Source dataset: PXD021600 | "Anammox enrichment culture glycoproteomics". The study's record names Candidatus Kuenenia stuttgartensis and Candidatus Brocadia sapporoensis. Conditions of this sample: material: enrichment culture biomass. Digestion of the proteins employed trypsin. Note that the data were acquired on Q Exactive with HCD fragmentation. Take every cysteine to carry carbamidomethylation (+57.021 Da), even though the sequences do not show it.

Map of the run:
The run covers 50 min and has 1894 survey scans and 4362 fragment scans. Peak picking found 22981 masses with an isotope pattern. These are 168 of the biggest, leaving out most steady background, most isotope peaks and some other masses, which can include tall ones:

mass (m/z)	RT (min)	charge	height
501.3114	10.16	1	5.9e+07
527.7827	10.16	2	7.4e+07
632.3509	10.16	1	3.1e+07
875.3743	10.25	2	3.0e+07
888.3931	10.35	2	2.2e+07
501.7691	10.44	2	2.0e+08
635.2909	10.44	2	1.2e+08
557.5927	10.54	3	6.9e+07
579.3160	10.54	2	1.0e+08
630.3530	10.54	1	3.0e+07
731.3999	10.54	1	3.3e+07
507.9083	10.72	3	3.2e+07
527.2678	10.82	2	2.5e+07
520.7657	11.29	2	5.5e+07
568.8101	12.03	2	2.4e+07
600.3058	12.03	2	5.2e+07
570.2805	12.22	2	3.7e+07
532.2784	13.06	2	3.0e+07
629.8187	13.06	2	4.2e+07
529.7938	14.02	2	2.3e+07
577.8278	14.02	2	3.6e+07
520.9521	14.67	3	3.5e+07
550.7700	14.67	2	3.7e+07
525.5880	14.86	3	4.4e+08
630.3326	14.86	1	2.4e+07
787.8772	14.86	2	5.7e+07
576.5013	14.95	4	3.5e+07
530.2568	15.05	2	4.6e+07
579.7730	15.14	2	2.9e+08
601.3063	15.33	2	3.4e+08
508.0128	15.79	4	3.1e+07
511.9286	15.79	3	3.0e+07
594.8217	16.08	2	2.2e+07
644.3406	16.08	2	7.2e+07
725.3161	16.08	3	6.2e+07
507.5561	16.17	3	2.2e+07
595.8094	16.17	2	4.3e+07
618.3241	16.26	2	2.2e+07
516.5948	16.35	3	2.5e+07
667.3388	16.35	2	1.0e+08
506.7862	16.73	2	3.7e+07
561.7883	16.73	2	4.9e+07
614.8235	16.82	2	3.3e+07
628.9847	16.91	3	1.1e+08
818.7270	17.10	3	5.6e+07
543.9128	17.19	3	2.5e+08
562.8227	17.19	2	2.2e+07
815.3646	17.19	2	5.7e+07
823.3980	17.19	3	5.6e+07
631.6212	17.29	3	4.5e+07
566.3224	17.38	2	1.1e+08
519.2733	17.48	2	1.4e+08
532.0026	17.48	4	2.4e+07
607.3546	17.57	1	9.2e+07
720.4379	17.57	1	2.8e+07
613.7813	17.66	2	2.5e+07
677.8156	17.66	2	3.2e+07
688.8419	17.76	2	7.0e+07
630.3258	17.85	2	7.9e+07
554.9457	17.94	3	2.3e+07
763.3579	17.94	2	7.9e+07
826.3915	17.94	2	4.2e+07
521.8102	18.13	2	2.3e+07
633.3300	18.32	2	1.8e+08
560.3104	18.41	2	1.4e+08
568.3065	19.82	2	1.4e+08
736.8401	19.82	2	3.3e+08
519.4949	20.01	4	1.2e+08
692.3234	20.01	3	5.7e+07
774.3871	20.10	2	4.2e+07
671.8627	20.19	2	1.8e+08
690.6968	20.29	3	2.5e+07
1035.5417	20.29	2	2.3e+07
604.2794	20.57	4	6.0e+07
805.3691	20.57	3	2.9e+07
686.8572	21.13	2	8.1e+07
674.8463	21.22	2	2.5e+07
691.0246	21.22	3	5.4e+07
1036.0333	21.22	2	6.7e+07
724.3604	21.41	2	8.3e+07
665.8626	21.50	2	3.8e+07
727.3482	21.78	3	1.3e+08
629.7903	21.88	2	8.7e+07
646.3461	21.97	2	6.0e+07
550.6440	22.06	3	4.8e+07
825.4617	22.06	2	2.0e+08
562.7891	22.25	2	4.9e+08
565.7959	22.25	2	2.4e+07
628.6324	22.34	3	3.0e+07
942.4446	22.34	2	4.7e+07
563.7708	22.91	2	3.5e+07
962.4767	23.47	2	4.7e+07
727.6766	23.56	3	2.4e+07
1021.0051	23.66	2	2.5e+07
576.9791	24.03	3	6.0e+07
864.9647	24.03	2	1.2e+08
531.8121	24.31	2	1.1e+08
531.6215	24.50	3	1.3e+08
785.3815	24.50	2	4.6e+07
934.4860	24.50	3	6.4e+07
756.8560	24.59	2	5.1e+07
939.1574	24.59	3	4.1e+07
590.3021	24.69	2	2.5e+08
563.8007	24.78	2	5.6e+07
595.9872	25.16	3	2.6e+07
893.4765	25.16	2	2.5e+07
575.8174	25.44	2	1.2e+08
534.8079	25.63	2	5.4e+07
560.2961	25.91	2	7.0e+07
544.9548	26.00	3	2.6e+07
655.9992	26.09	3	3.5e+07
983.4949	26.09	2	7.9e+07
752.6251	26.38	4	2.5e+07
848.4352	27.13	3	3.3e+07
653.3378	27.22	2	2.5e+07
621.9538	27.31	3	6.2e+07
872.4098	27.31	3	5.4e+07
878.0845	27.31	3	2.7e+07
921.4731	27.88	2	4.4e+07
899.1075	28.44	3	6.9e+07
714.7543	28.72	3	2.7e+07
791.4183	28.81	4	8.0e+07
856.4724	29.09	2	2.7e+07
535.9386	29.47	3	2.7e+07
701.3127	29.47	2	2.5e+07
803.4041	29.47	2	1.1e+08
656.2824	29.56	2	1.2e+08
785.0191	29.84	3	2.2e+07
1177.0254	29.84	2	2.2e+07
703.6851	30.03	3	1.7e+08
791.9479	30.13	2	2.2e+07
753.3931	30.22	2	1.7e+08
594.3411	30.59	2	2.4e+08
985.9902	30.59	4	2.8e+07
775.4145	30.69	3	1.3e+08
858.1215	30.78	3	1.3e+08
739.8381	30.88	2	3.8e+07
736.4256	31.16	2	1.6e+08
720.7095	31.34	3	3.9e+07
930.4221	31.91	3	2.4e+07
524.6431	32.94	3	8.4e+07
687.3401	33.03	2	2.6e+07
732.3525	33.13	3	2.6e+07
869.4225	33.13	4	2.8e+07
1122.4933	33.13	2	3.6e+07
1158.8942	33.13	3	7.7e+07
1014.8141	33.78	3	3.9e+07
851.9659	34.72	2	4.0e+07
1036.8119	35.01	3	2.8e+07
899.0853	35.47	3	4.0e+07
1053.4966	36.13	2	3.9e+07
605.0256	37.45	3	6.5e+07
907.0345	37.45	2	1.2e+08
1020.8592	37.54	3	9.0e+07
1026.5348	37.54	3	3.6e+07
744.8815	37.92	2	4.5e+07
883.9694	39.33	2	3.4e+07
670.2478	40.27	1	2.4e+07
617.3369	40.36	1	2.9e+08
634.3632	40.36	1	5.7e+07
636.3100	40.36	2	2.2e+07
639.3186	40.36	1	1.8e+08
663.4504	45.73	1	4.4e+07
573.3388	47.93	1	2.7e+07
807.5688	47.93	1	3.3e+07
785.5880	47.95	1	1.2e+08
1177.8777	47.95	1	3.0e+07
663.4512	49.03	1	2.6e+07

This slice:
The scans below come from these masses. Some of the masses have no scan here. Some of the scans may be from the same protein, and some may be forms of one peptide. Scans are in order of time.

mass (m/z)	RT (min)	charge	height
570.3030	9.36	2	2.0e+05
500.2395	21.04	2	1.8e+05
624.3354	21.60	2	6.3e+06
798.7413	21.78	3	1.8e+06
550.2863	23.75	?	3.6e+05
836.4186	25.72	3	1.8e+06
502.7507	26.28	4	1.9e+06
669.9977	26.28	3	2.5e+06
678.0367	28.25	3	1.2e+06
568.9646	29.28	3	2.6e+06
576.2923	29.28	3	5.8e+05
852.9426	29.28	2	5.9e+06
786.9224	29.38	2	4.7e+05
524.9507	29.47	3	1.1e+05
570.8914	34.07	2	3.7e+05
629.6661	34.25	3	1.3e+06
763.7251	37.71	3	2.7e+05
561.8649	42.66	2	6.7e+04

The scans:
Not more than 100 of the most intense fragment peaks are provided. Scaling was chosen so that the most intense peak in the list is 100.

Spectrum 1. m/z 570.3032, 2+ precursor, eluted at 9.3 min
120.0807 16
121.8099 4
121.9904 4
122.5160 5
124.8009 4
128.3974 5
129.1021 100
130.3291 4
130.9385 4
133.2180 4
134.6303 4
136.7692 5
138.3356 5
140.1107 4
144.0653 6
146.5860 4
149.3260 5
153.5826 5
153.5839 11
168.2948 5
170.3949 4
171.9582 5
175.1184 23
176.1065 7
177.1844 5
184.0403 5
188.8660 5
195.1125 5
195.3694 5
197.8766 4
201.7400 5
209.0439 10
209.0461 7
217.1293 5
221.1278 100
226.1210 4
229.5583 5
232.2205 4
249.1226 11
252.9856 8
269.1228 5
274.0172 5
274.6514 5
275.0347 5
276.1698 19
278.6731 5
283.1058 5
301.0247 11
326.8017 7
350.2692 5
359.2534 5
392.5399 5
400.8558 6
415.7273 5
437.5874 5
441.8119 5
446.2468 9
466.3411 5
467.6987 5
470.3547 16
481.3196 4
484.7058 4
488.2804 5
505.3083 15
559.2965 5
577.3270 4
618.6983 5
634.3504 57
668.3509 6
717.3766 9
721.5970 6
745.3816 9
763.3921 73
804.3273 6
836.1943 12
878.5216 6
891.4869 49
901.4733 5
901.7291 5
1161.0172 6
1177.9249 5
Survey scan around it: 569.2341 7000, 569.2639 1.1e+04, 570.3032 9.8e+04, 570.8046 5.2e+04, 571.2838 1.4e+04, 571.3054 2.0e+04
Peptide matches:
1. TFKEETTKR, near certain, 98%
Source protein: Uncharacterized protein (KsCSTR_14590, Q1Q1C8, Kuenenia stuttgartiensis)
Labelled peaks: y1+ at 175.1184, y4+ at 505.3083, y5+ at 634.3504, y6+ at 763.3921, y7+ at 891.4869, y7++ at 446.2468, b2+ at 249.1226, y4-NH3+ at 488.2804, y6-H2O+ at 745.3816, a2+ at 221.1278, internal-FK at 276.1698, Imm-F at 120.0807

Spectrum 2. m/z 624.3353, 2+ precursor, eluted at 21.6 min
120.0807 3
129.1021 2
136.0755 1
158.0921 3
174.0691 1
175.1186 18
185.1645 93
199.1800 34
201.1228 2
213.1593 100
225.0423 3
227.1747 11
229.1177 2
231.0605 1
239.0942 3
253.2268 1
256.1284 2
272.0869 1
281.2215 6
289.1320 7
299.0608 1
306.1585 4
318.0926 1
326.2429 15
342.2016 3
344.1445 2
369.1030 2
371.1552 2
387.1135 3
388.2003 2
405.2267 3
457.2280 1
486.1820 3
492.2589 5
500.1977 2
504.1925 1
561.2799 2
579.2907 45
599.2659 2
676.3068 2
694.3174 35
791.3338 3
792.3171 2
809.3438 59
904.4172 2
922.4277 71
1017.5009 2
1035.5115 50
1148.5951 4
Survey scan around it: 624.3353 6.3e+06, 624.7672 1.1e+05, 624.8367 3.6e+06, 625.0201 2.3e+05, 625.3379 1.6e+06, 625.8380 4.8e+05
Peptide matches:
1. VLIIDDSSVMR, near certain, 99%
Source protein: Chemotaxis protein CheY-like protein (cheY, Q1PXM5, Kuenenia stuttgartiensis)
Labelled peaks: y1+ at 175.1186, y2+ at 306.1585, y3+ at 405.2267, y4+ at 492.2589, y5+ at 579.2907, y6+ at 694.3174, y7+ at 809.3438, y8+ at 922.4277, y9+ at 1035.5115, y10+ at 1148.5951, b2+ at 213.1593, b3+ at 326.2429, y1-NH3+ at 158.0921, y2-NH3+ at 289.1320, y3-NH3+ at 388.2003, y5-H2O+ at 561.2799, y6-H2O+ at 676.3068, y7-H2O+ at 791.3338, y7-NH3+ at 792.3171, y8-H2O+ at 904.4172, y9-H2O+ at 1017.5009, a2+ at 185.1645, internal-LI-CO at 199.1800, internal-ID-CO at 201.1228, internal-LI at 227.1747, internal-ID at 229.1177, internal-DD at 231.0605, internal-DDS at 318.0926, internal-IID at 342.2016, internal-IDD at 344.1445, internal-IIDD at 457.2280

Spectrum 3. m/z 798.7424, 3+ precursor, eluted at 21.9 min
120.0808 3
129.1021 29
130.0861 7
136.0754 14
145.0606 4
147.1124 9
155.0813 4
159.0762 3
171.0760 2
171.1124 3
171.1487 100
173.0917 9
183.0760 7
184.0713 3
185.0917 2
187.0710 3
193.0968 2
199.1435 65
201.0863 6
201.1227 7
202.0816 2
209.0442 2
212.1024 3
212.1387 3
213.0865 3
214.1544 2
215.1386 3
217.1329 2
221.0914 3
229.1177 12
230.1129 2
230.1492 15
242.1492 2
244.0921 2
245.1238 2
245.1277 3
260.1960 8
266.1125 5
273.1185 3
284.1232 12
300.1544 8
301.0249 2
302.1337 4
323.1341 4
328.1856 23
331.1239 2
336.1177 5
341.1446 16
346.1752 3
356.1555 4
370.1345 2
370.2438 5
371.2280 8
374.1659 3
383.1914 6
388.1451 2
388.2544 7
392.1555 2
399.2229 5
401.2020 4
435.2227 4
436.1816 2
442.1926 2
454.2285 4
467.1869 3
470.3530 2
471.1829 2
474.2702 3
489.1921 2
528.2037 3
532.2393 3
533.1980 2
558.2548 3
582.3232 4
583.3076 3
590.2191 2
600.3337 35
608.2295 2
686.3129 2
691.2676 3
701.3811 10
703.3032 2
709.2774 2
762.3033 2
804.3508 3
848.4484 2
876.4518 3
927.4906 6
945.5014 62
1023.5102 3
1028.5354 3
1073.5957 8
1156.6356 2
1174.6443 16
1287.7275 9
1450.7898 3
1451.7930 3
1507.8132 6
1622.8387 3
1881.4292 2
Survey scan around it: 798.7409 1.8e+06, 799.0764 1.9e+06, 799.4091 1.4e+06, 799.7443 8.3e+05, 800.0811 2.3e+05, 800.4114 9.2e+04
Peptide matches:
1. VVEATGSGAN[Deamidated]GYITKPFTPDQLK, near certain, 98%
Source protein: Chemotaxis protein CheY-like protein (cheY, Q1PXM5, Kuenenia stuttgartiensis)
Labelled peaks: y1+ at 147.1124, y2+ at 260.1960, y3+ at 388.2544, y5+ at 600.3337, y6+ at 701.3811, y7+ at 848.4484, y8+ at 945.5014, y9+ at 1073.5957, y10+ at 1174.6443, y11+ at 1287.7275, y12+ at 1450.7898, y13+ at 1507.8132, y14+ at 1622.8387, b2+ at 199.1435, b3+ at 328.1856, b4+ at 399.2229, y1-H2O+ at 129.1021, y1-NH3+ at 130.0861, y3-H2O+ at 370.2438, y3-NH3+ at 371.2280, y5-H2O+ at 582.3232, y5-NH3+ at 583.3076, y8-H2O+ at 927.4906, y10-H2O+ at 1156.6356, a2+ at 171.1487, internal-GS at 145.0606, internal-AT-H2O at 155.0813, internal-TG at 159.0762, internal-AT at 173.0917, internal-EA-H2O at 183.0760, internal-GSG-H2O at 184.0713, internal-PD-CO at 185.0917, internal-AN[Deamidated] at 187.0710, internal-GY-CO at 193.0968, internal-EA at 201.0863, internal-VE-CO at 201.1227, internal-GSG at 202.0816, internal-ATG-H2O at 212.1024, internal-TK-H2O at 212.1387, internal-PD at 213.0865, internal-QL-CO at 214.1544, internal-IT at 215.1386, internal-PF-CO at 217.1329, internal-GY at 221.0914, internal-VE at 229.1177, internal-ATG at 230.1129, internal-TK at 230.1492, internal-QL at 242.1492, internal-DQ at 244.0921, internal-PF at 245.1277, internal-GSGA at 273.1185, internal-EAT-H2O at 284.1232, internal-VEA at 300.1544, internal-EAT at 302.1337, internal-SGAN[Deamidated] at 331.1239, internal-N[Deamidated]GY at 336.1177, internal-PDQ at 341.1446, internal-PFT at 346.1752, internal-VEAT at 401.2020, internal-GYIT at 435.2227, internal-TPDQ at 442.1926, internal-PDQL at 454.2285, internal-TKPF at 474.2702, internal-PFTPD at 558.2548, internal-PFTPDQ at 686.3129, Imm-F at 120.0808, Imm-Y at 136.0754, y12+ isotope at 1451.7930

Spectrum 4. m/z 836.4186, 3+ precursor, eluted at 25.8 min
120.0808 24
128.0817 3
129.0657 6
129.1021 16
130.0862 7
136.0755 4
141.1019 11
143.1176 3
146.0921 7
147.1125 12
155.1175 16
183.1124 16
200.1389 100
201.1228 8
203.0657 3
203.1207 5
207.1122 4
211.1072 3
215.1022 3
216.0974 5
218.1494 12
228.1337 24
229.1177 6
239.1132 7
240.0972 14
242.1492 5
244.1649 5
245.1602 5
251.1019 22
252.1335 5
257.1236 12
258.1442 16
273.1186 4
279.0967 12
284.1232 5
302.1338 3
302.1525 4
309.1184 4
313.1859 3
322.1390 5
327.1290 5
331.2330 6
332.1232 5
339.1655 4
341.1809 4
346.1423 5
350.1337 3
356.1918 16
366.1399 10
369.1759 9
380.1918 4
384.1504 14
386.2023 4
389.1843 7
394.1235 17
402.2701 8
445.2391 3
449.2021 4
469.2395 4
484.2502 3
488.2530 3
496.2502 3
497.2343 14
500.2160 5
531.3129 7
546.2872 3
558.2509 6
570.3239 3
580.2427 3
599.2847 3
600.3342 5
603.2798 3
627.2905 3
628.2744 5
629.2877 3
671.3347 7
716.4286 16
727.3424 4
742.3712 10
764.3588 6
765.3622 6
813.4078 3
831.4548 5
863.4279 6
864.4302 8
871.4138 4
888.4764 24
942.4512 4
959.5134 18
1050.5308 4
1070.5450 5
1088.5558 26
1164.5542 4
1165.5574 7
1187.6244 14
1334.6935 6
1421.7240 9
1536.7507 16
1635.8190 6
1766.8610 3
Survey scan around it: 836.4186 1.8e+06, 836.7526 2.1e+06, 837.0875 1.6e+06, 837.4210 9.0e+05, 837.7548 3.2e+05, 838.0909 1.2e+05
Peptide matches:
1. NIQQSGLMVDSFVEAGDGKEALAK, near certain, 99%
Source protein: Chemotaxis protein CheY-like protein (cheY, Q1PXM5, Kuenenia stuttgartiensis)
Labelled peaks: y1+ at 147.1125, y2+ at 218.1494, y3+ at 331.2330, y4+ at 402.2701, y5+ at 531.3129, y7+ at 716.4286, y8+ at 831.4548, y9+ at 888.4764, y10+ at 959.5134, y11+ at 1088.5558, y12+ at 1187.6244, y13+ at 1334.6935, y14+ at 1421.7240, y15+ at 1536.7507, y16+ at 1635.8190, y17+ at 1766.8610, b2+ at 228.1337, b3+ at 356.1918, b4+ at 484.2502, y1-H2O+ at 129.1021, y1-NH3+ at 130.0862, y2-NH3+ at 201.1228, y11-H2O+ at 1070.5450, b2-NH3+ at 211.1072, b3-NH3+ at 339.1655, a2+ at 200.1389, internal-AG at 129.0657, internal-DS at 203.0657, internal-VD at 215.1022, internal-QS at 216.0974, internal-VE at 229.1177, internal-IQ at 242.1492, internal-QQ at 257.1236, internal-KE at 258.1442, internal-QSG at 273.1186, internal-VDS-H2O at 284.1232, internal-VDS at 302.1338, internal-GLM at 302.1525, internal-DSF-H2O at 332.1232, internal-MVD at 346.1423, internal-DSF at 350.1337, internal-QSGL at 386.2023, internal-SGLM at 389.1843, internal-VDSF at 449.2021, Imm-F at 120.0808
Probable co-eluting peptide: DYDIDSVVSMTNSPK (2+, m/z 835.88): y2+ at 244.1649, b2+ at 279.0967, b3+ at 394.1235, y4+ at 445.2391, y5+ at 546.2872, y7+ at 764.3588, y8+ at 863.4279, y11+ at 1164.5542

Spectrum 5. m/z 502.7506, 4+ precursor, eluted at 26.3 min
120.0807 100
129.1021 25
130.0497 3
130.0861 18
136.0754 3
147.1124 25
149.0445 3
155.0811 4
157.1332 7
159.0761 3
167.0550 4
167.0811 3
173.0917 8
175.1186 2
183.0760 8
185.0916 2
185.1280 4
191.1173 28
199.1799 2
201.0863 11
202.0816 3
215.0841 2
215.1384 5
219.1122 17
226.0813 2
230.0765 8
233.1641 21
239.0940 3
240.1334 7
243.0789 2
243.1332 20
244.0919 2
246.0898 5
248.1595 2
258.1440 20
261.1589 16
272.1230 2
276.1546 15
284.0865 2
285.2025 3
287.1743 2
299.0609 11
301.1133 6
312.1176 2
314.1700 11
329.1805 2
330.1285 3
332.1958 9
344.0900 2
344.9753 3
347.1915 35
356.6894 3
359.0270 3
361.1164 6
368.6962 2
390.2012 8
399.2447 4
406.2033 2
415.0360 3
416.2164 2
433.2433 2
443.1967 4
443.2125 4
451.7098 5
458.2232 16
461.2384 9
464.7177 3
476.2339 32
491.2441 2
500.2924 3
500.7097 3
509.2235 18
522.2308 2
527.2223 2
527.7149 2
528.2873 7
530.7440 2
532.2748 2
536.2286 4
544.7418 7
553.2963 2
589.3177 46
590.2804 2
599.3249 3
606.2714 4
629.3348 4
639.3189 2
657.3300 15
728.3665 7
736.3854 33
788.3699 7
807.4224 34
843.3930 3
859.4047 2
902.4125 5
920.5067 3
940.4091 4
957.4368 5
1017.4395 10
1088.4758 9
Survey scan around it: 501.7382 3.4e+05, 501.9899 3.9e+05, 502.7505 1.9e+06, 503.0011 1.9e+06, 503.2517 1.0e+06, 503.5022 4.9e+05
Peptide matches:
1. RKNEEMNDAIAFLEAEK, near certain, 99%
Source protein: Uncharacterized protein (KsCSTR_14590, Q1Q1C8, Kuenenia stuttgartiensis)
Labelled peaks: y1+ at 147.1124, y2+ at 276.1546, y3+ at 347.1915, y4+ at 476.2339, y5+ at 589.3177, y6+ at 736.3854, y6++ at 368.6962, y7+ at 807.4224, y8+ at 920.5067, b2+ at 285.2025, b3+ at 399.2447, b4+ at 528.2873, b5+ at 657.3300, b6+ at 788.3699, b7+ at 902.4125, b7++ at 451.7098, b8+ at 1017.4395, b8++ at 509.2235, b9+ at 1088.4758, b9++ at 544.7418, y1-H2O+ at 129.1021, y1-NH3+ at 130.0861, y2-H2O+ at 258.1440, y3-H2O+ at 329.1805, y4-H2O+ at 458.2232, b5-H2O+ at 639.3189, b7-NH3++ at 443.1967, b8-NH3++ at 500.7097, b9-NH3++ at 536.2286, a4+ at 500.2924, a5+ at 629.3348, internal-AI-CO at 157.1332, internal-EA-CO at 173.0917, internal-EA-H2O at 183.0760, internal-AI at 185.1280, internal-AF-CO at 191.1173, internal-EA at 201.0863, internal-ND-CO at 202.0816, internal-LE-CO at 215.1384, internal-AF at 219.1122, internal-NE-H2O at 226.0813, internal-ND at 230.0765, internal-FL-CO at 233.1641, internal-LE at 243.1332, internal-NE at 244.0919, internal-MN at 246.0898, internal-FL at 261.1589, internal-NDA at 301.1133, internal-EAE-H2O at 312.1176, internal-LEA at 314.1700, internal-EAE at 330.1285, internal-IAF at 332.1958, internal-MND at 361.1164, internal-FLE at 390.2012, internal-LEAE at 443.2125, internal-AFLE at 461.2384, Imm-F at 120.0807

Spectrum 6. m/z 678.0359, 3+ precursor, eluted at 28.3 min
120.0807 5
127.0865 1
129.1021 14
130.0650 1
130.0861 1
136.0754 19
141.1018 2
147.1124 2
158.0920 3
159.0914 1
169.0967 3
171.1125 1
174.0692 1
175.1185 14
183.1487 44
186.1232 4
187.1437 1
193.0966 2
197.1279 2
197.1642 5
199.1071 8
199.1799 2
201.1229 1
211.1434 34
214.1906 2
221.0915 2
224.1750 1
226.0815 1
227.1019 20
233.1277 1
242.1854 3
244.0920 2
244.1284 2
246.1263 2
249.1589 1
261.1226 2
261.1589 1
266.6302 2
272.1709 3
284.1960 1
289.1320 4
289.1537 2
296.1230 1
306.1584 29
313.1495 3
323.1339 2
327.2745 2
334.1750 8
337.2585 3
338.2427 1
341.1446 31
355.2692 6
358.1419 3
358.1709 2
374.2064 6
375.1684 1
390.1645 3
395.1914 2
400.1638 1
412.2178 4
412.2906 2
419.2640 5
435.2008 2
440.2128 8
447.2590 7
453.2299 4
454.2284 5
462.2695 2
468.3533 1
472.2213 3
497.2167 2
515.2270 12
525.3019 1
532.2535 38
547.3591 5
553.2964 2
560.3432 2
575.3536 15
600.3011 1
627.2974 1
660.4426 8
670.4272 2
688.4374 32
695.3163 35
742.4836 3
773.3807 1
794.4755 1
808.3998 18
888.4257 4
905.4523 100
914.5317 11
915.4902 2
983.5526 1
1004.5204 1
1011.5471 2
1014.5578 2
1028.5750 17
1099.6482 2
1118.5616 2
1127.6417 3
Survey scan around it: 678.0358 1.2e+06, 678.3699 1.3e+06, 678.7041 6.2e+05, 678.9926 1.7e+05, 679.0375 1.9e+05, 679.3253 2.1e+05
Peptide matches:
1. KLIGYLPENVPLYPEMR, near certain, 99%
Source protein: Putative ABC-type transport system (ATPase component) (KsCSTR_20420, Q1Q2T1, Kuenenia stuttgartiensis)
Labelled peaks: y1+ at 175.1185, y2+ at 306.1584, y3+ at 435.2008, y4+ at 532.2535, y4++ at 266.6302, y5+ at 695.3163, y6+ at 808.3998, y7+ at 905.4523, y7++ at 453.2299, y8+ at 1004.5204, y9+ at 1118.5616, b2+ at 242.1854, b3+ at 355.2692, b4+ at 412.2906, b5+ at 575.3536, b6+ at 688.4374, b8+ at 914.5317, b9+ at 1028.5750, b10+ at 1127.6417, y1-NH3+ at 158.0920, y2-NH3+ at 289.1320, y4-NH3+ at 515.2270, y7-NH3+ at 888.4257, b2-H2O+ at 224.1750, b3-H2O+ at 337.2585, b3-NH3+ at 338.2427, b6-H2O+ at 670.4272, b9-NH3+ at 1011.5471, a2+ at 214.1906, a3+ at 327.2745, a5+ at 547.3591, a6+ at 660.4426, a10+ at 1099.6482, internal-IG at 171.1125, internal-LP-CO at 183.1487, internal-GY-CO at 193.0966, internal-VP at 197.1279, internal-PE-CO at 199.1071, internal-LP at 211.1434, internal-GY at 221.0915, internal-EN-H2O at 226.0815, internal-PE at 227.1019, internal-YP-CO at 233.1277, internal-EN at 244.0920, internal-YP at 261.1226, internal-LIG at 284.1960, internal-PEN-H2O at 323.1339, internal-IGY at 334.1750, internal-PEN at 341.1446, internal-PEM at 358.1419, internal-YLP at 374.2064, internal-YPE at 390.1645, internal-PENV at 440.2128, internal-LIGY at 447.2590, internal-LPEN at 454.2284, internal-PLYPE at 600.3011, Imm-Y at 136.0754

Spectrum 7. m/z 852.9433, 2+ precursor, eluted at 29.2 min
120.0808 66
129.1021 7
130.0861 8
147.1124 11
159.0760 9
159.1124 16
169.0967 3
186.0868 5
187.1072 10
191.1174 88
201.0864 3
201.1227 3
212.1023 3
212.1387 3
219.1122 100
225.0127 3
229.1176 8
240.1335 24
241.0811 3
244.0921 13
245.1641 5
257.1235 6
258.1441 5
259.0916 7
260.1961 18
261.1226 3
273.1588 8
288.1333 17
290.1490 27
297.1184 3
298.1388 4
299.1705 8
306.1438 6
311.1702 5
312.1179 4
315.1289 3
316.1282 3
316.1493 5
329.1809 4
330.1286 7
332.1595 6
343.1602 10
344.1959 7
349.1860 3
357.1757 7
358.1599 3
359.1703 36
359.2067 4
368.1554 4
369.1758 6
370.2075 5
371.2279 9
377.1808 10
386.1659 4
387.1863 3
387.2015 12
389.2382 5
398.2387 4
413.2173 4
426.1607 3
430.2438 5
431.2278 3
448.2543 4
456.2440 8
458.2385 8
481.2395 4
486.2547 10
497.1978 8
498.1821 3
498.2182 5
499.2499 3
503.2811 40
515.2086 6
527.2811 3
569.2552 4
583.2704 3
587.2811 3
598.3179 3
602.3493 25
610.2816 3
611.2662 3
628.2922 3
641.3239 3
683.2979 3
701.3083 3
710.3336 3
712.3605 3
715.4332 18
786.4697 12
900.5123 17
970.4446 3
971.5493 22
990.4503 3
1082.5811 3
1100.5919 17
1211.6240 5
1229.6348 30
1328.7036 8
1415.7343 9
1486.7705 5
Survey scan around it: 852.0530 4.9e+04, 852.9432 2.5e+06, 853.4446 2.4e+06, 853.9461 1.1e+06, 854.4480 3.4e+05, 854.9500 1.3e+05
Peptide matches:
1. AFASVEEANALVNEIK, near certain, 99%
Source protein: Uncharacterized protein (KsCSTR_14590, Q1Q1C8, Kuenenia stuttgartiensis)
Labelled peaks: y1+ at 147.1124, y2+ at 260.1961, y3+ at 389.2382, y4+ at 503.2811, y5+ at 602.3493, y6+ at 715.4332, y7+ at 786.4697, y8+ at 900.5123, y9+ at 971.5493, y10+ at 1100.5919, y11+ at 1229.6348, y12+ at 1328.7036, y13+ at 1415.7343, y14+ at 1486.7705, b2+ at 219.1122, b3+ at 290.1490, b4+ at 377.1808, b10+ at 990.4503, y1-H2O+ at 129.1021, y1-NH3+ at 130.0861, y3-H2O+ at 371.2279, y4-NH3+ at 486.2547, y10-H2O+ at 1082.5811, y11-H2O+ at 1211.6240, b4-H2O+ at 359.1703, b5-H2O+ at 458.2385, b6-H2O+ at 587.2811, a2+ at 191.1174, a4+ at 349.1860, internal-AS at 159.0760, internal-SV-CO at 159.1124, internal-SV-H2O at 169.0967, internal-AN at 186.0868, internal-SV at 187.1072, internal-EA at 201.0864, internal-VE-CO at 201.1227, internal-VE at 229.1176, internal-ASV-H2O at 240.1335, internal-EE-H2O at 241.0811, internal-NE at 244.0921, internal-ANA at 257.1235, internal-ASV at 258.1441, internal-EE at 259.0916, internal-FAS-H2O at 288.1333, internal-EAN-H2O at 297.1184, internal-SVE-H2O at 298.1388, internal-NAL at 299.1705, internal-FAS at 306.1438, internal-EEA-H2O at 312.1179, internal-EAN at 315.1289, internal-SVE at 316.1493, internal-EEA at 330.1286, internal-VNE at 343.1602, internal-NEI at 357.1757, internal-VEE at 358.1599, internal-ANAL at 370.2075, internal-EANA at 386.1659, internal-ASVE at 387.1863, internal-NALV at 398.2387, internal-LVNE at 456.2440, Imm-F at 120.0808

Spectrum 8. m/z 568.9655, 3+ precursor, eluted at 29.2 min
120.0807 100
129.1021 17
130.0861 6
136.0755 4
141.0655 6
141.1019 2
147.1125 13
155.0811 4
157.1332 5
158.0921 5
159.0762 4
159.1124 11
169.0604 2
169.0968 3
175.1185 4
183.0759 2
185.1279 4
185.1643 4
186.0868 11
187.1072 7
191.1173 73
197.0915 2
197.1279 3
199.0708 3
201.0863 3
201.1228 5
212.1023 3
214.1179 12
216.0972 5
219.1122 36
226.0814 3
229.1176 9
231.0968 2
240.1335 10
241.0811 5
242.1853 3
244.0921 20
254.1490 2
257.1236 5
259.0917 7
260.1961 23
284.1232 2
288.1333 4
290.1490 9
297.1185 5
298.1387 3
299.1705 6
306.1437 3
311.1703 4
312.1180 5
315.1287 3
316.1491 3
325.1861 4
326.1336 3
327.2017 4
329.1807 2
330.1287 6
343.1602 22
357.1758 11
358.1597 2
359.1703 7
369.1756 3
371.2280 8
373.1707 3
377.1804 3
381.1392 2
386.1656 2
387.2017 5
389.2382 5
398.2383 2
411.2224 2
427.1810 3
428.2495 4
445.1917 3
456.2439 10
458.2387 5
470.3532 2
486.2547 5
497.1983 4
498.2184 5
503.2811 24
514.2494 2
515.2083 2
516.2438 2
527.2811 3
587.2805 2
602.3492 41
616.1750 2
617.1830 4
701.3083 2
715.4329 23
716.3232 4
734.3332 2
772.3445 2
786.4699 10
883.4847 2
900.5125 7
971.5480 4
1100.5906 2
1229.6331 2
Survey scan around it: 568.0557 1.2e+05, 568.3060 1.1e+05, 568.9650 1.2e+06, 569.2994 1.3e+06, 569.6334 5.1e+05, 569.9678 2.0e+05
The same neutral mass as scan 7, in a different charge state and at about the same time. Recurring here: scan 7's y4+, y5+, y6+, y7+, y8+, y9+, y10+ and y11+.
Peptide matches:
1. AFASVEEANALVNEIK, near certain, 99%
Source protein: Uncharacterized protein (KsCSTR_14590, Q1Q1C8, Kuenenia stuttgartiensis)
Labelled peaks: y1+ at 147.1125, y2+ at 260.1961, y3+ at 389.2382, y4+ at 503.2811, y5+ at 602.3492, y6+ at 715.4329, y7+ at 786.4699, y8+ at 900.5125, y9+ at 971.5480, y10+ at 1100.5906, y11+ at 1229.6331, b2+ at 219.1122, b3+ at 290.1490, b4+ at 377.1804, b7+ at 734.3332, y1-H2O+ at 129.1021, y1-NH3+ at 130.0861, y2-H2O+ at 242.1853, y3-H2O+ at 371.2280, y4-NH3+ at 486.2547, y8-NH3+ at 883.4847, b4-H2O+ at 359.1703, b5-H2O+ at 458.2387, b6-H2O+ at 587.2805, b7-H2O+ at 716.3232, a2+ at 191.1173, internal-AS-H2O at 141.0655, internal-AL-CO at 157.1332, internal-AN-CO at 158.0921, internal-AS at 159.0762, internal-SV-CO at 159.1124, internal-SV-H2O at 169.0968, internal-EA-H2O at 183.0759, internal-AL at 185.1279, internal-AN at 186.0868, internal-SV at 187.1072, internal-EA at 201.0863, internal-VE-CO at 201.1228, internal-VN at 214.1179, internal-NE-CO at 216.0972, internal-NE-H2O at 226.0814, internal-VE at 229.1176, internal-EE-CO at 231.0968, internal-EE-H2O at 241.0811, internal-NE at 244.0921, internal-ANA at 257.1236, internal-EE at 259.0917, internal-FAS-H2O at 288.1333, internal-EAN-H2O at 297.1185, internal-SVE-H2O at 298.1387, internal-NAL at 299.1705, internal-FAS at 306.1437, internal-EEA-H2O at 312.1180, internal-EAN at 315.1287, internal-SVE at 316.1491, internal-LVN at 327.2017, internal-EEA at 330.1287, internal-VNE at 343.1602, internal-NEI at 357.1758, internal-VEE at 358.1597, internal-EANA at 386.1656, internal-NALV at 398.2383, internal-SVEE at 445.1917, internal-LVNE at 456.2439, Imm-F at 120.0807

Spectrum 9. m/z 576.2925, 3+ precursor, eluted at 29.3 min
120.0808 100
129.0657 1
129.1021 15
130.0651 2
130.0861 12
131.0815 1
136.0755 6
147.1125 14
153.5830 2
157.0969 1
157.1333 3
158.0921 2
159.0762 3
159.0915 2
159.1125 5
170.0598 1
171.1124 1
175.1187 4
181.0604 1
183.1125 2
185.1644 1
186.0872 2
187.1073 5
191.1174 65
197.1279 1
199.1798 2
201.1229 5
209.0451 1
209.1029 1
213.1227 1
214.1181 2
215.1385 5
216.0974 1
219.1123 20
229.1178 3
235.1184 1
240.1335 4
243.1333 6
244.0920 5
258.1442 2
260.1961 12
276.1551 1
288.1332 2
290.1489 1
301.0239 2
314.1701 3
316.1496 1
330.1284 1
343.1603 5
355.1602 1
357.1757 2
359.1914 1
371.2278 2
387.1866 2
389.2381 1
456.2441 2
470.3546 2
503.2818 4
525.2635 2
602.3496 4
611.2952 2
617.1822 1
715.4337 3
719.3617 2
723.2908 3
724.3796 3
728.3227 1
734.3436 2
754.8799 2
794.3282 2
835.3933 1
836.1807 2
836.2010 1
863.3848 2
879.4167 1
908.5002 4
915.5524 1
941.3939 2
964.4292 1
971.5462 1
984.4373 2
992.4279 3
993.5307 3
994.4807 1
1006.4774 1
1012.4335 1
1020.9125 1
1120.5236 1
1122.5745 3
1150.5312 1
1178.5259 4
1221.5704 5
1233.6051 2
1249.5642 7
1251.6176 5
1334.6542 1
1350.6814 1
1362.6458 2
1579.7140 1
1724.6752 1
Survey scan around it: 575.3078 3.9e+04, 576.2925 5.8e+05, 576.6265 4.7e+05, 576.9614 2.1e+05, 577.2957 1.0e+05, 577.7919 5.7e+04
Relative to scan 8, this peptide measures about 21.98 Da heavier. Shared peaks include scan 8's b3+, y1+, y2+, y3+, y4+, y5+, y6+ and y9+. Shifted by that mass: scan 8's y10+ to 1122.5745, y11+ to 1251.6176.
Peptide matches:
1. AFASVEEANALVNEIK plus a sodium ion in place of a proton (+21.982 Da), site not determined, very likely, 90%
Source protein: Uncharacterized protein (KsCSTR_14590, Q1Q1C8, Kuenenia stuttgartiensis)
Labelled peaks: y1+ at 147.1125, y2+ at 260.1961, y3+ at 389.2381, y4+ at 503.2818, y5+ at 602.3496, y6+ at 715.4337, y9+ at 971.5462, y10+ at 1122.5745, y11+ at 1251.6176, y12+ at 1350.6814, y13++ at 719.3617, y14++ at 754.8799, b2+ at 219.1123, b3+ at 290.1489, b9+ at 941.3939, b10+ at 1012.4335, y1-H2O+ at 129.1021, y1-NH3+ at 130.0861, y3-H2O+ at 371.2278, y11-H2O+ at 1233.6051, a2+ at 191.1174, a10+ at 984.4373, internal-AS-CO at 131.0815, internal-AN-CO at 158.0921, internal-AS at 159.0762, internal-SV-CO at 159.1125, internal-AN at 186.0872, internal-SV at 187.1073, internal-VE-CO at 201.1229, internal-VN at 214.1181, internal-EI-CO at 215.1385, internal-NE-CO at 216.0974, internal-VE at 229.1178, internal-ASV-H2O at 240.1335, internal-EI at 243.1333, internal-NE at 244.0920, internal-ASV at 258.1442, internal-SVE at 316.1496, internal-VNE at 343.1603, internal-NEI at 357.1757, internal-ASVE at 387.1866, internal-LVNE at 456.2441, Imm-F at 120.0808

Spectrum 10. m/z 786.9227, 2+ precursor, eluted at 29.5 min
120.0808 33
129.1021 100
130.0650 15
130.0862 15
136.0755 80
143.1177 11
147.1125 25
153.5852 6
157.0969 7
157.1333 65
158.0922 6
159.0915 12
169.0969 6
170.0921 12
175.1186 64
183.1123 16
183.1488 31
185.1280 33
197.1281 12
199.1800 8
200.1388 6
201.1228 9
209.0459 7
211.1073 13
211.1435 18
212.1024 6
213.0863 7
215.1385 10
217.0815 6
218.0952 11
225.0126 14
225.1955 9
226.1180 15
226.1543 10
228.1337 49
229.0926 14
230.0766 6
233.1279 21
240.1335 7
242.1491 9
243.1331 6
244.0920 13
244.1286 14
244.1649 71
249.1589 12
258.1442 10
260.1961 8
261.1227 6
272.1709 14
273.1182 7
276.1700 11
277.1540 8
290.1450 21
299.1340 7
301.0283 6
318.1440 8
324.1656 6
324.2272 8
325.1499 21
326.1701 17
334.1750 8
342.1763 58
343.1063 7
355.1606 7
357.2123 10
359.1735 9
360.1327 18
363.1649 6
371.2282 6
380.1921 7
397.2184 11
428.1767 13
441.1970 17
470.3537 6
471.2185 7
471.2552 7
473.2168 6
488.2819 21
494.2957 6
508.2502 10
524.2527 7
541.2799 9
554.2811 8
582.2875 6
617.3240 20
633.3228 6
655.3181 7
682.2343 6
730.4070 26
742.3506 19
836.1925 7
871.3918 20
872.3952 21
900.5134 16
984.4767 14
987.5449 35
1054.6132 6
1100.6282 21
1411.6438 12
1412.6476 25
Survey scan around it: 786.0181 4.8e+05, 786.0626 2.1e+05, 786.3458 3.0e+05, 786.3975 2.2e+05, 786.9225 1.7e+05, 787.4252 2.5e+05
Peptide matches:
1. LNNMLSGILENNLK, near certain, 99%
Source protein: Cytochrome c (KsCSTR_05410, Q1Q048, Kuenenia stuttgartiensis)
Labelled peaks: y1+ at 147.1125, y2+ at 260.1961, y4+ at 488.2819, y5+ at 617.3240, y6+ at 730.4070, y8+ at 900.5134, y9+ at 987.5449, y10+ at 1100.6282, b2+ at 228.1337, b3+ at 342.1763, b4+ at 473.2168, y1-H2O+ at 129.1021, y1-NH3+ at 130.0862, y3-NH3+ at 357.2123, y4-NH3+ at 471.2552, b2-NH3+ at 211.1073, b3-H2O+ at 324.1656, b3-NH3+ at 325.1499, b6-H2O+ at 655.3181, a2+ at 200.1388, internal-LSG-H2O at 240.1335, internal-LSG at 258.1442, internal-NML at 359.1735, internal-NNM at 360.1327, internal-LSGI at 371.2282, internal-LENN at 471.2185

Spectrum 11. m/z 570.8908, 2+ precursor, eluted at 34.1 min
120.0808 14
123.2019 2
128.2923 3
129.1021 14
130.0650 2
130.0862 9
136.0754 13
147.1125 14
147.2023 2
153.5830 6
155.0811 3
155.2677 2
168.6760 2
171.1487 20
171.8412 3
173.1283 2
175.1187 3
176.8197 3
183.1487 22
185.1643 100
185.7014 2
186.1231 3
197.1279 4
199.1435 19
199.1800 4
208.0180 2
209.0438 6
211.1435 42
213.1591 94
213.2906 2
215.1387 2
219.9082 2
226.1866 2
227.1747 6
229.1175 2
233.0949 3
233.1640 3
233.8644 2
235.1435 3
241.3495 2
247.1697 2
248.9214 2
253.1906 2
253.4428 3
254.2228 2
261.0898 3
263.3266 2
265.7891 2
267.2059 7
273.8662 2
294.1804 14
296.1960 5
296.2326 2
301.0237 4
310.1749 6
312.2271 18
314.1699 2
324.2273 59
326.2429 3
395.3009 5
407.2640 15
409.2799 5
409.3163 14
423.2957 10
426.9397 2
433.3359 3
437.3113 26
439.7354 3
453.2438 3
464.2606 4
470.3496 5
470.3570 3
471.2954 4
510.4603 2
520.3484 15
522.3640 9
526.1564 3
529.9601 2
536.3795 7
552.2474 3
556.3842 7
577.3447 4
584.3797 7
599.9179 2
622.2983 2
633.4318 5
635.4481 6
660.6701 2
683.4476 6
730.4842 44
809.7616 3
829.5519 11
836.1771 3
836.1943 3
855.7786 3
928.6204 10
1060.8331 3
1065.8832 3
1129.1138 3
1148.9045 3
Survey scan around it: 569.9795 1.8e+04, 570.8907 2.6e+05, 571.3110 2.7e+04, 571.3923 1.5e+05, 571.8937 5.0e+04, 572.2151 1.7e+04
Peptide matches:
1. IVVVPLLLFK, near certain, 99%
Source protein: Putative sirohydrochlorin cobaltochelatase (KsCSTR_23830, Q1Q3S4, Kuenenia stuttgartiensis)
Labelled peaks: y1+ at 147.1125, y2+ at 294.1804, y3+ at 407.2640, y4+ at 520.3484, y5+ at 633.4318, y6+ at 730.4842, y7+ at 829.5519, y8+ at 928.6204, b2+ at 213.1591, b3+ at 312.2271, y1-H2O+ at 129.1021, y1-NH3+ at 130.0862, a2+ at 185.1643, internal-VV-CO at 171.1487, internal-PL-CO at 183.1487, internal-VP at 197.1279, internal-VV at 199.1435, internal-LL-CO at 199.1800, internal-PL at 211.1435, internal-LL at 227.1747, internal-VVP at 296.1960, internal-PLL at 324.2273, internal-VVPL at 409.2799, internal-VPLL at 423.2957, internal-PLLL at 437.3113, internal-PLLLF at 584.3797, Imm-F at 120.0808

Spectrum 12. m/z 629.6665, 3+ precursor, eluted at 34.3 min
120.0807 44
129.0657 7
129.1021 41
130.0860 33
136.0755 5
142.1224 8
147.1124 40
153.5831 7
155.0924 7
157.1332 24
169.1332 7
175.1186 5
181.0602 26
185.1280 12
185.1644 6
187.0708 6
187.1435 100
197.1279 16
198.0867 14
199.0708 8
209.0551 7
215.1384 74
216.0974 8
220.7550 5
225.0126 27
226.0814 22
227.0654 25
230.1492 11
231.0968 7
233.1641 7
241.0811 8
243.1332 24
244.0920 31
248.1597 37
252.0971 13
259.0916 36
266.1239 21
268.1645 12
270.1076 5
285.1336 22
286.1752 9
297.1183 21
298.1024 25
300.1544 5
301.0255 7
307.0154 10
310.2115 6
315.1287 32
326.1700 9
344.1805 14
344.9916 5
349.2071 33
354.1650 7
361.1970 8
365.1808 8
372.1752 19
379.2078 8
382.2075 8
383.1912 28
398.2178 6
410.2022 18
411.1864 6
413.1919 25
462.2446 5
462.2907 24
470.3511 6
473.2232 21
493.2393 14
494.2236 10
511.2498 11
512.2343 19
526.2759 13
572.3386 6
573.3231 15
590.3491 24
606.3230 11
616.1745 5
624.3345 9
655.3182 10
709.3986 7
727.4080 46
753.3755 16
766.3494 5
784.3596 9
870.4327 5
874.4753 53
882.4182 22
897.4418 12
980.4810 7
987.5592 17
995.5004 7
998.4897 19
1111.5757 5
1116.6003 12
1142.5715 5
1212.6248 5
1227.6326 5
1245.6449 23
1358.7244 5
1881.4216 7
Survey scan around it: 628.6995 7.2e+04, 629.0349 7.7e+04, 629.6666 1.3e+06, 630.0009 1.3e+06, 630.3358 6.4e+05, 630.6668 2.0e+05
Peptide matches:
1. QDAITLEEIFHQITTK, near certain, 99%
Source protein: Putative ABC-type transport system (ATPase component) (KsCSTR_20420, Q1Q2T1, Kuenenia stuttgartiensis)
Labelled peaks: y1+ at 147.1124, y2+ at 248.1597, y3+ at 349.2071, y4+ at 462.2907, y5+ at 590.3491, y6+ at 727.4080, y7+ at 874.4753, y8+ at 987.5592, y9+ at 1116.6003, y10+ at 1245.6449, y11+ at 1358.7244, b2+ at 244.0920, b3+ at 315.1287, y1-H2O+ at 129.1021, y1-NH3+ at 130.0860, y2-H2O+ at 230.1492, y5-H2O+ at 572.3386, y5-NH3+ at 573.3231, y6-H2O+ at 709.3986, y10-H2O+ at 1227.6326, b2-H2O+ at 226.0814, b2-NH3+ at 227.0654, b3-H2O+ at 297.1183, b3-NH3+ at 298.1024, b4-H2O+ at 410.2022, b4-NH3+ at 411.1864, b5-H2O+ at 511.2498, b5-NH3+ at 512.2343, b6-H2O+ at 624.3345, b7-H2O+ at 753.3755, b8-H2O+ at 882.4182, b9-H2O+ at 995.5004, b10-H2O+ at 1142.5715, a2+ at 216.0974, internal-AI-CO at 157.1332, internal-AI at 185.1280, internal-DA at 187.0708, internal-IT-CO at 187.1435, internal-IT-H2O at 197.1279, internal-IT at 215.1384, internal-EE-CO at 231.0968, internal-EE-H2O at 241.0811, internal-LE at 243.1332, internal-EE at 259.0916, internal-HQ at 266.1239, internal-AIT-H2O at 268.1645, internal-FH at 285.1336, internal-AIT at 286.1752, internal-DAI at 300.1544, internal-TLE-H2O at 326.1700, internal-TLE at 344.1805, internal-LEE-H2O at 354.1650, internal-LEE at 372.1752, internal-HQI at 379.2078, internal-IFH at 398.2178, internal-FHQ at 413.1919, internal-TLEE at 473.2232, internal-IFHQ at 526.2759, Imm-F at 120.0807

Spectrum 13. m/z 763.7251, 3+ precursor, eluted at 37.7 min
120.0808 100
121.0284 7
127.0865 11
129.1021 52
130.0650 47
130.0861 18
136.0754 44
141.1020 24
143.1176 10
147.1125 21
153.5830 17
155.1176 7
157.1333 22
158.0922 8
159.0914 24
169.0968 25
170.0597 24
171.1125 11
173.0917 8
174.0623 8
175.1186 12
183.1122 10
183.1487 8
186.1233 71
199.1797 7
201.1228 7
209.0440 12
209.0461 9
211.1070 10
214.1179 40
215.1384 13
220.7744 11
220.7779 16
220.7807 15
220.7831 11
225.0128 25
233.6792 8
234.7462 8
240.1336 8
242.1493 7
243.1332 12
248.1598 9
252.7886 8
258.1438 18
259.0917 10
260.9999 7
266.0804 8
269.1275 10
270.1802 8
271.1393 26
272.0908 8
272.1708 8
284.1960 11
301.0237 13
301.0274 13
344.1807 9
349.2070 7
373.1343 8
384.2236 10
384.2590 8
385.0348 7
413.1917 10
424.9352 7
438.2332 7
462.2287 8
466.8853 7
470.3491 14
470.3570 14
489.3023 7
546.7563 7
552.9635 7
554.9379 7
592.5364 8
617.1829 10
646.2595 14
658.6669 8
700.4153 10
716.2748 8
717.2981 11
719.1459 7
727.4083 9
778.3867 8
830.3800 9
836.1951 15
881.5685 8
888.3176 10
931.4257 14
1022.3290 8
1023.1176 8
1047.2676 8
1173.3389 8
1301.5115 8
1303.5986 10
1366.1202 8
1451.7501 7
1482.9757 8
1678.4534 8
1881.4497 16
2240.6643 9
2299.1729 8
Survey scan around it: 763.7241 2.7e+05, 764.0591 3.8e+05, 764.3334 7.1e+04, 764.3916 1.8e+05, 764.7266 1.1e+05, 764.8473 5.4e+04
Relative to scan 12, this peptide measures about 402.18 Da heavier. Recurring here: that scan's y1+, y2+, y3+ and y6+. Shifted by that mass: that scan's b2+ to 646.2595 (b5+ here), b3+ to 717.2981 (b6+ here).
Peptide matches:
1. DMRQDAITLEEIFHQITTK, very likely, 90%
Source protein: Putative ABC-type transport system (ATPase component) (KsCSTR_20420, Q1Q2T1, Kuenenia stuttgartiensis)
Labelled peaks: y1+ at 147.1125, y2+ at 248.1598, y3+ at 349.2070, y6+ at 727.4083, b5+ at 646.2595, b6+ at 717.2981, b7+ at 830.3800, b8+ at 931.4257, y1-H2O+ at 129.1021, y1-NH3+ at 130.0861, Imm-F at 120.0808

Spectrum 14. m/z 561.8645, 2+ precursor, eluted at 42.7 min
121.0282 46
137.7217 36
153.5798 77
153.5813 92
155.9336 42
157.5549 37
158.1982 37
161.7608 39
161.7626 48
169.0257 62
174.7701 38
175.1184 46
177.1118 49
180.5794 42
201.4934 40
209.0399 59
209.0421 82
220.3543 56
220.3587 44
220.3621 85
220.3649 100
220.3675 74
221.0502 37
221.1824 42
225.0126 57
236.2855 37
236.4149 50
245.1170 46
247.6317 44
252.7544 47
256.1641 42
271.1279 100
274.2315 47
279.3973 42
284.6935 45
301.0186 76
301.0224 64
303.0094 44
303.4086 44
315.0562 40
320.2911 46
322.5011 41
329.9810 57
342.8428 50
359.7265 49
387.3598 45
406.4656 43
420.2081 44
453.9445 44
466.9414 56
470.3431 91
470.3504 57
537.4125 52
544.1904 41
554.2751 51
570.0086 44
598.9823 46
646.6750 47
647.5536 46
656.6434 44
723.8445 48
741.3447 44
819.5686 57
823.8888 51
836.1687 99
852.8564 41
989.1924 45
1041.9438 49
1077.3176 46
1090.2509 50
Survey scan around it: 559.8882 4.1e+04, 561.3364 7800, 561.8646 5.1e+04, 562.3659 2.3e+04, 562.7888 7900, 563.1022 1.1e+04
Peptide matches: no confident match

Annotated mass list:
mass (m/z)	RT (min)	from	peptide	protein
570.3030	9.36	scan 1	TFKEETTKR	Uncharacterized protein (Q1Q1C8)
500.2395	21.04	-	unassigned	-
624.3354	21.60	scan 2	VLIIDDSSVMR	cheY
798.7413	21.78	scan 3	VVEATGSGAN[Deamidated]GYITKPFTPDQLK	cheY
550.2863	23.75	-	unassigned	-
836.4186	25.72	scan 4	NIQQSGLMVDSFVEAGDGKEALAK	cheY
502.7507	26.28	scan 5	RKNEEMNDAIAFLEAEK	Uncharacterized protein (Q1Q1C8)
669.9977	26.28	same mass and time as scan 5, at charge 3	RKNEEMNDAIAFLEAEK	Uncharacterized protein (Q1Q1C8)
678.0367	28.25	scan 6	KLIGYLPENVPLYPEMR	Putative ABC-type transport system (ATPase component) (Q1Q2T1)
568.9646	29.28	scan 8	AFASVEEANALVNEIK	Uncharacterized protein (Q1Q1C8)
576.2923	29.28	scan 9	AFASVEEANALVNEIK + a sodium ion in place of a proton (+21.982 Da) (site open)	Uncharacterized protein (Q1Q1C8)
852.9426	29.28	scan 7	AFASVEEANALVNEIK	Uncharacterized protein (Q1Q1C8)
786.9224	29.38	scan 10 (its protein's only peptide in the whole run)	LNNMLSGILENNLK	Cytochrome c (Q1Q048) (rests on one peptide)
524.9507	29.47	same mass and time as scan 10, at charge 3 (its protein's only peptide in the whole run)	LNNMLSGILENNLK	Cytochrome c (Q1Q048) (rests on one peptide)
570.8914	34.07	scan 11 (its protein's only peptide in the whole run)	IVVVPLLLFK	Putative sirohydrochlorin cobaltochelatase (Q1Q3S4) (rests on one peptide)
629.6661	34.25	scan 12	QDAITLEEIFHQITTK	Putative ABC-type transport system (ATPase component) (Q1Q2T1)
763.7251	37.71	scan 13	DMRQDAITLEEIFHQITTK	Putative ABC-type transport system (ATPase component) (Q1Q2T1)
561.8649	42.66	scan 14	unassigned	-

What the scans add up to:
- Scans 1, 5, 7, 8 and 9: 3 peptides of Uncharacterized protein (KsCSTR_14590, Q1Q1C8, Kuenenia stuttgartiensis). These scans cover residues 50-58, 62-77 and 99-115 of its 143 residues.
- Scans 2, 3 and 4: 3 peptides of Chemotaxis protein CheY-like protein (cheY, Q1PXM5, Kuenenia stuttgartiensis). These scans cover residues 4-14, 20-43 and 92-114 of its 124 residues.
- Scans 6, 12 and 13: 3 peptides of Putative ABC-type transport system (ATPase component) (KsCSTR_20420, Q1Q2T1, Kuenenia stuttgartiensis). These scans cover residues 74-90 and 290-308 of its 314 residues.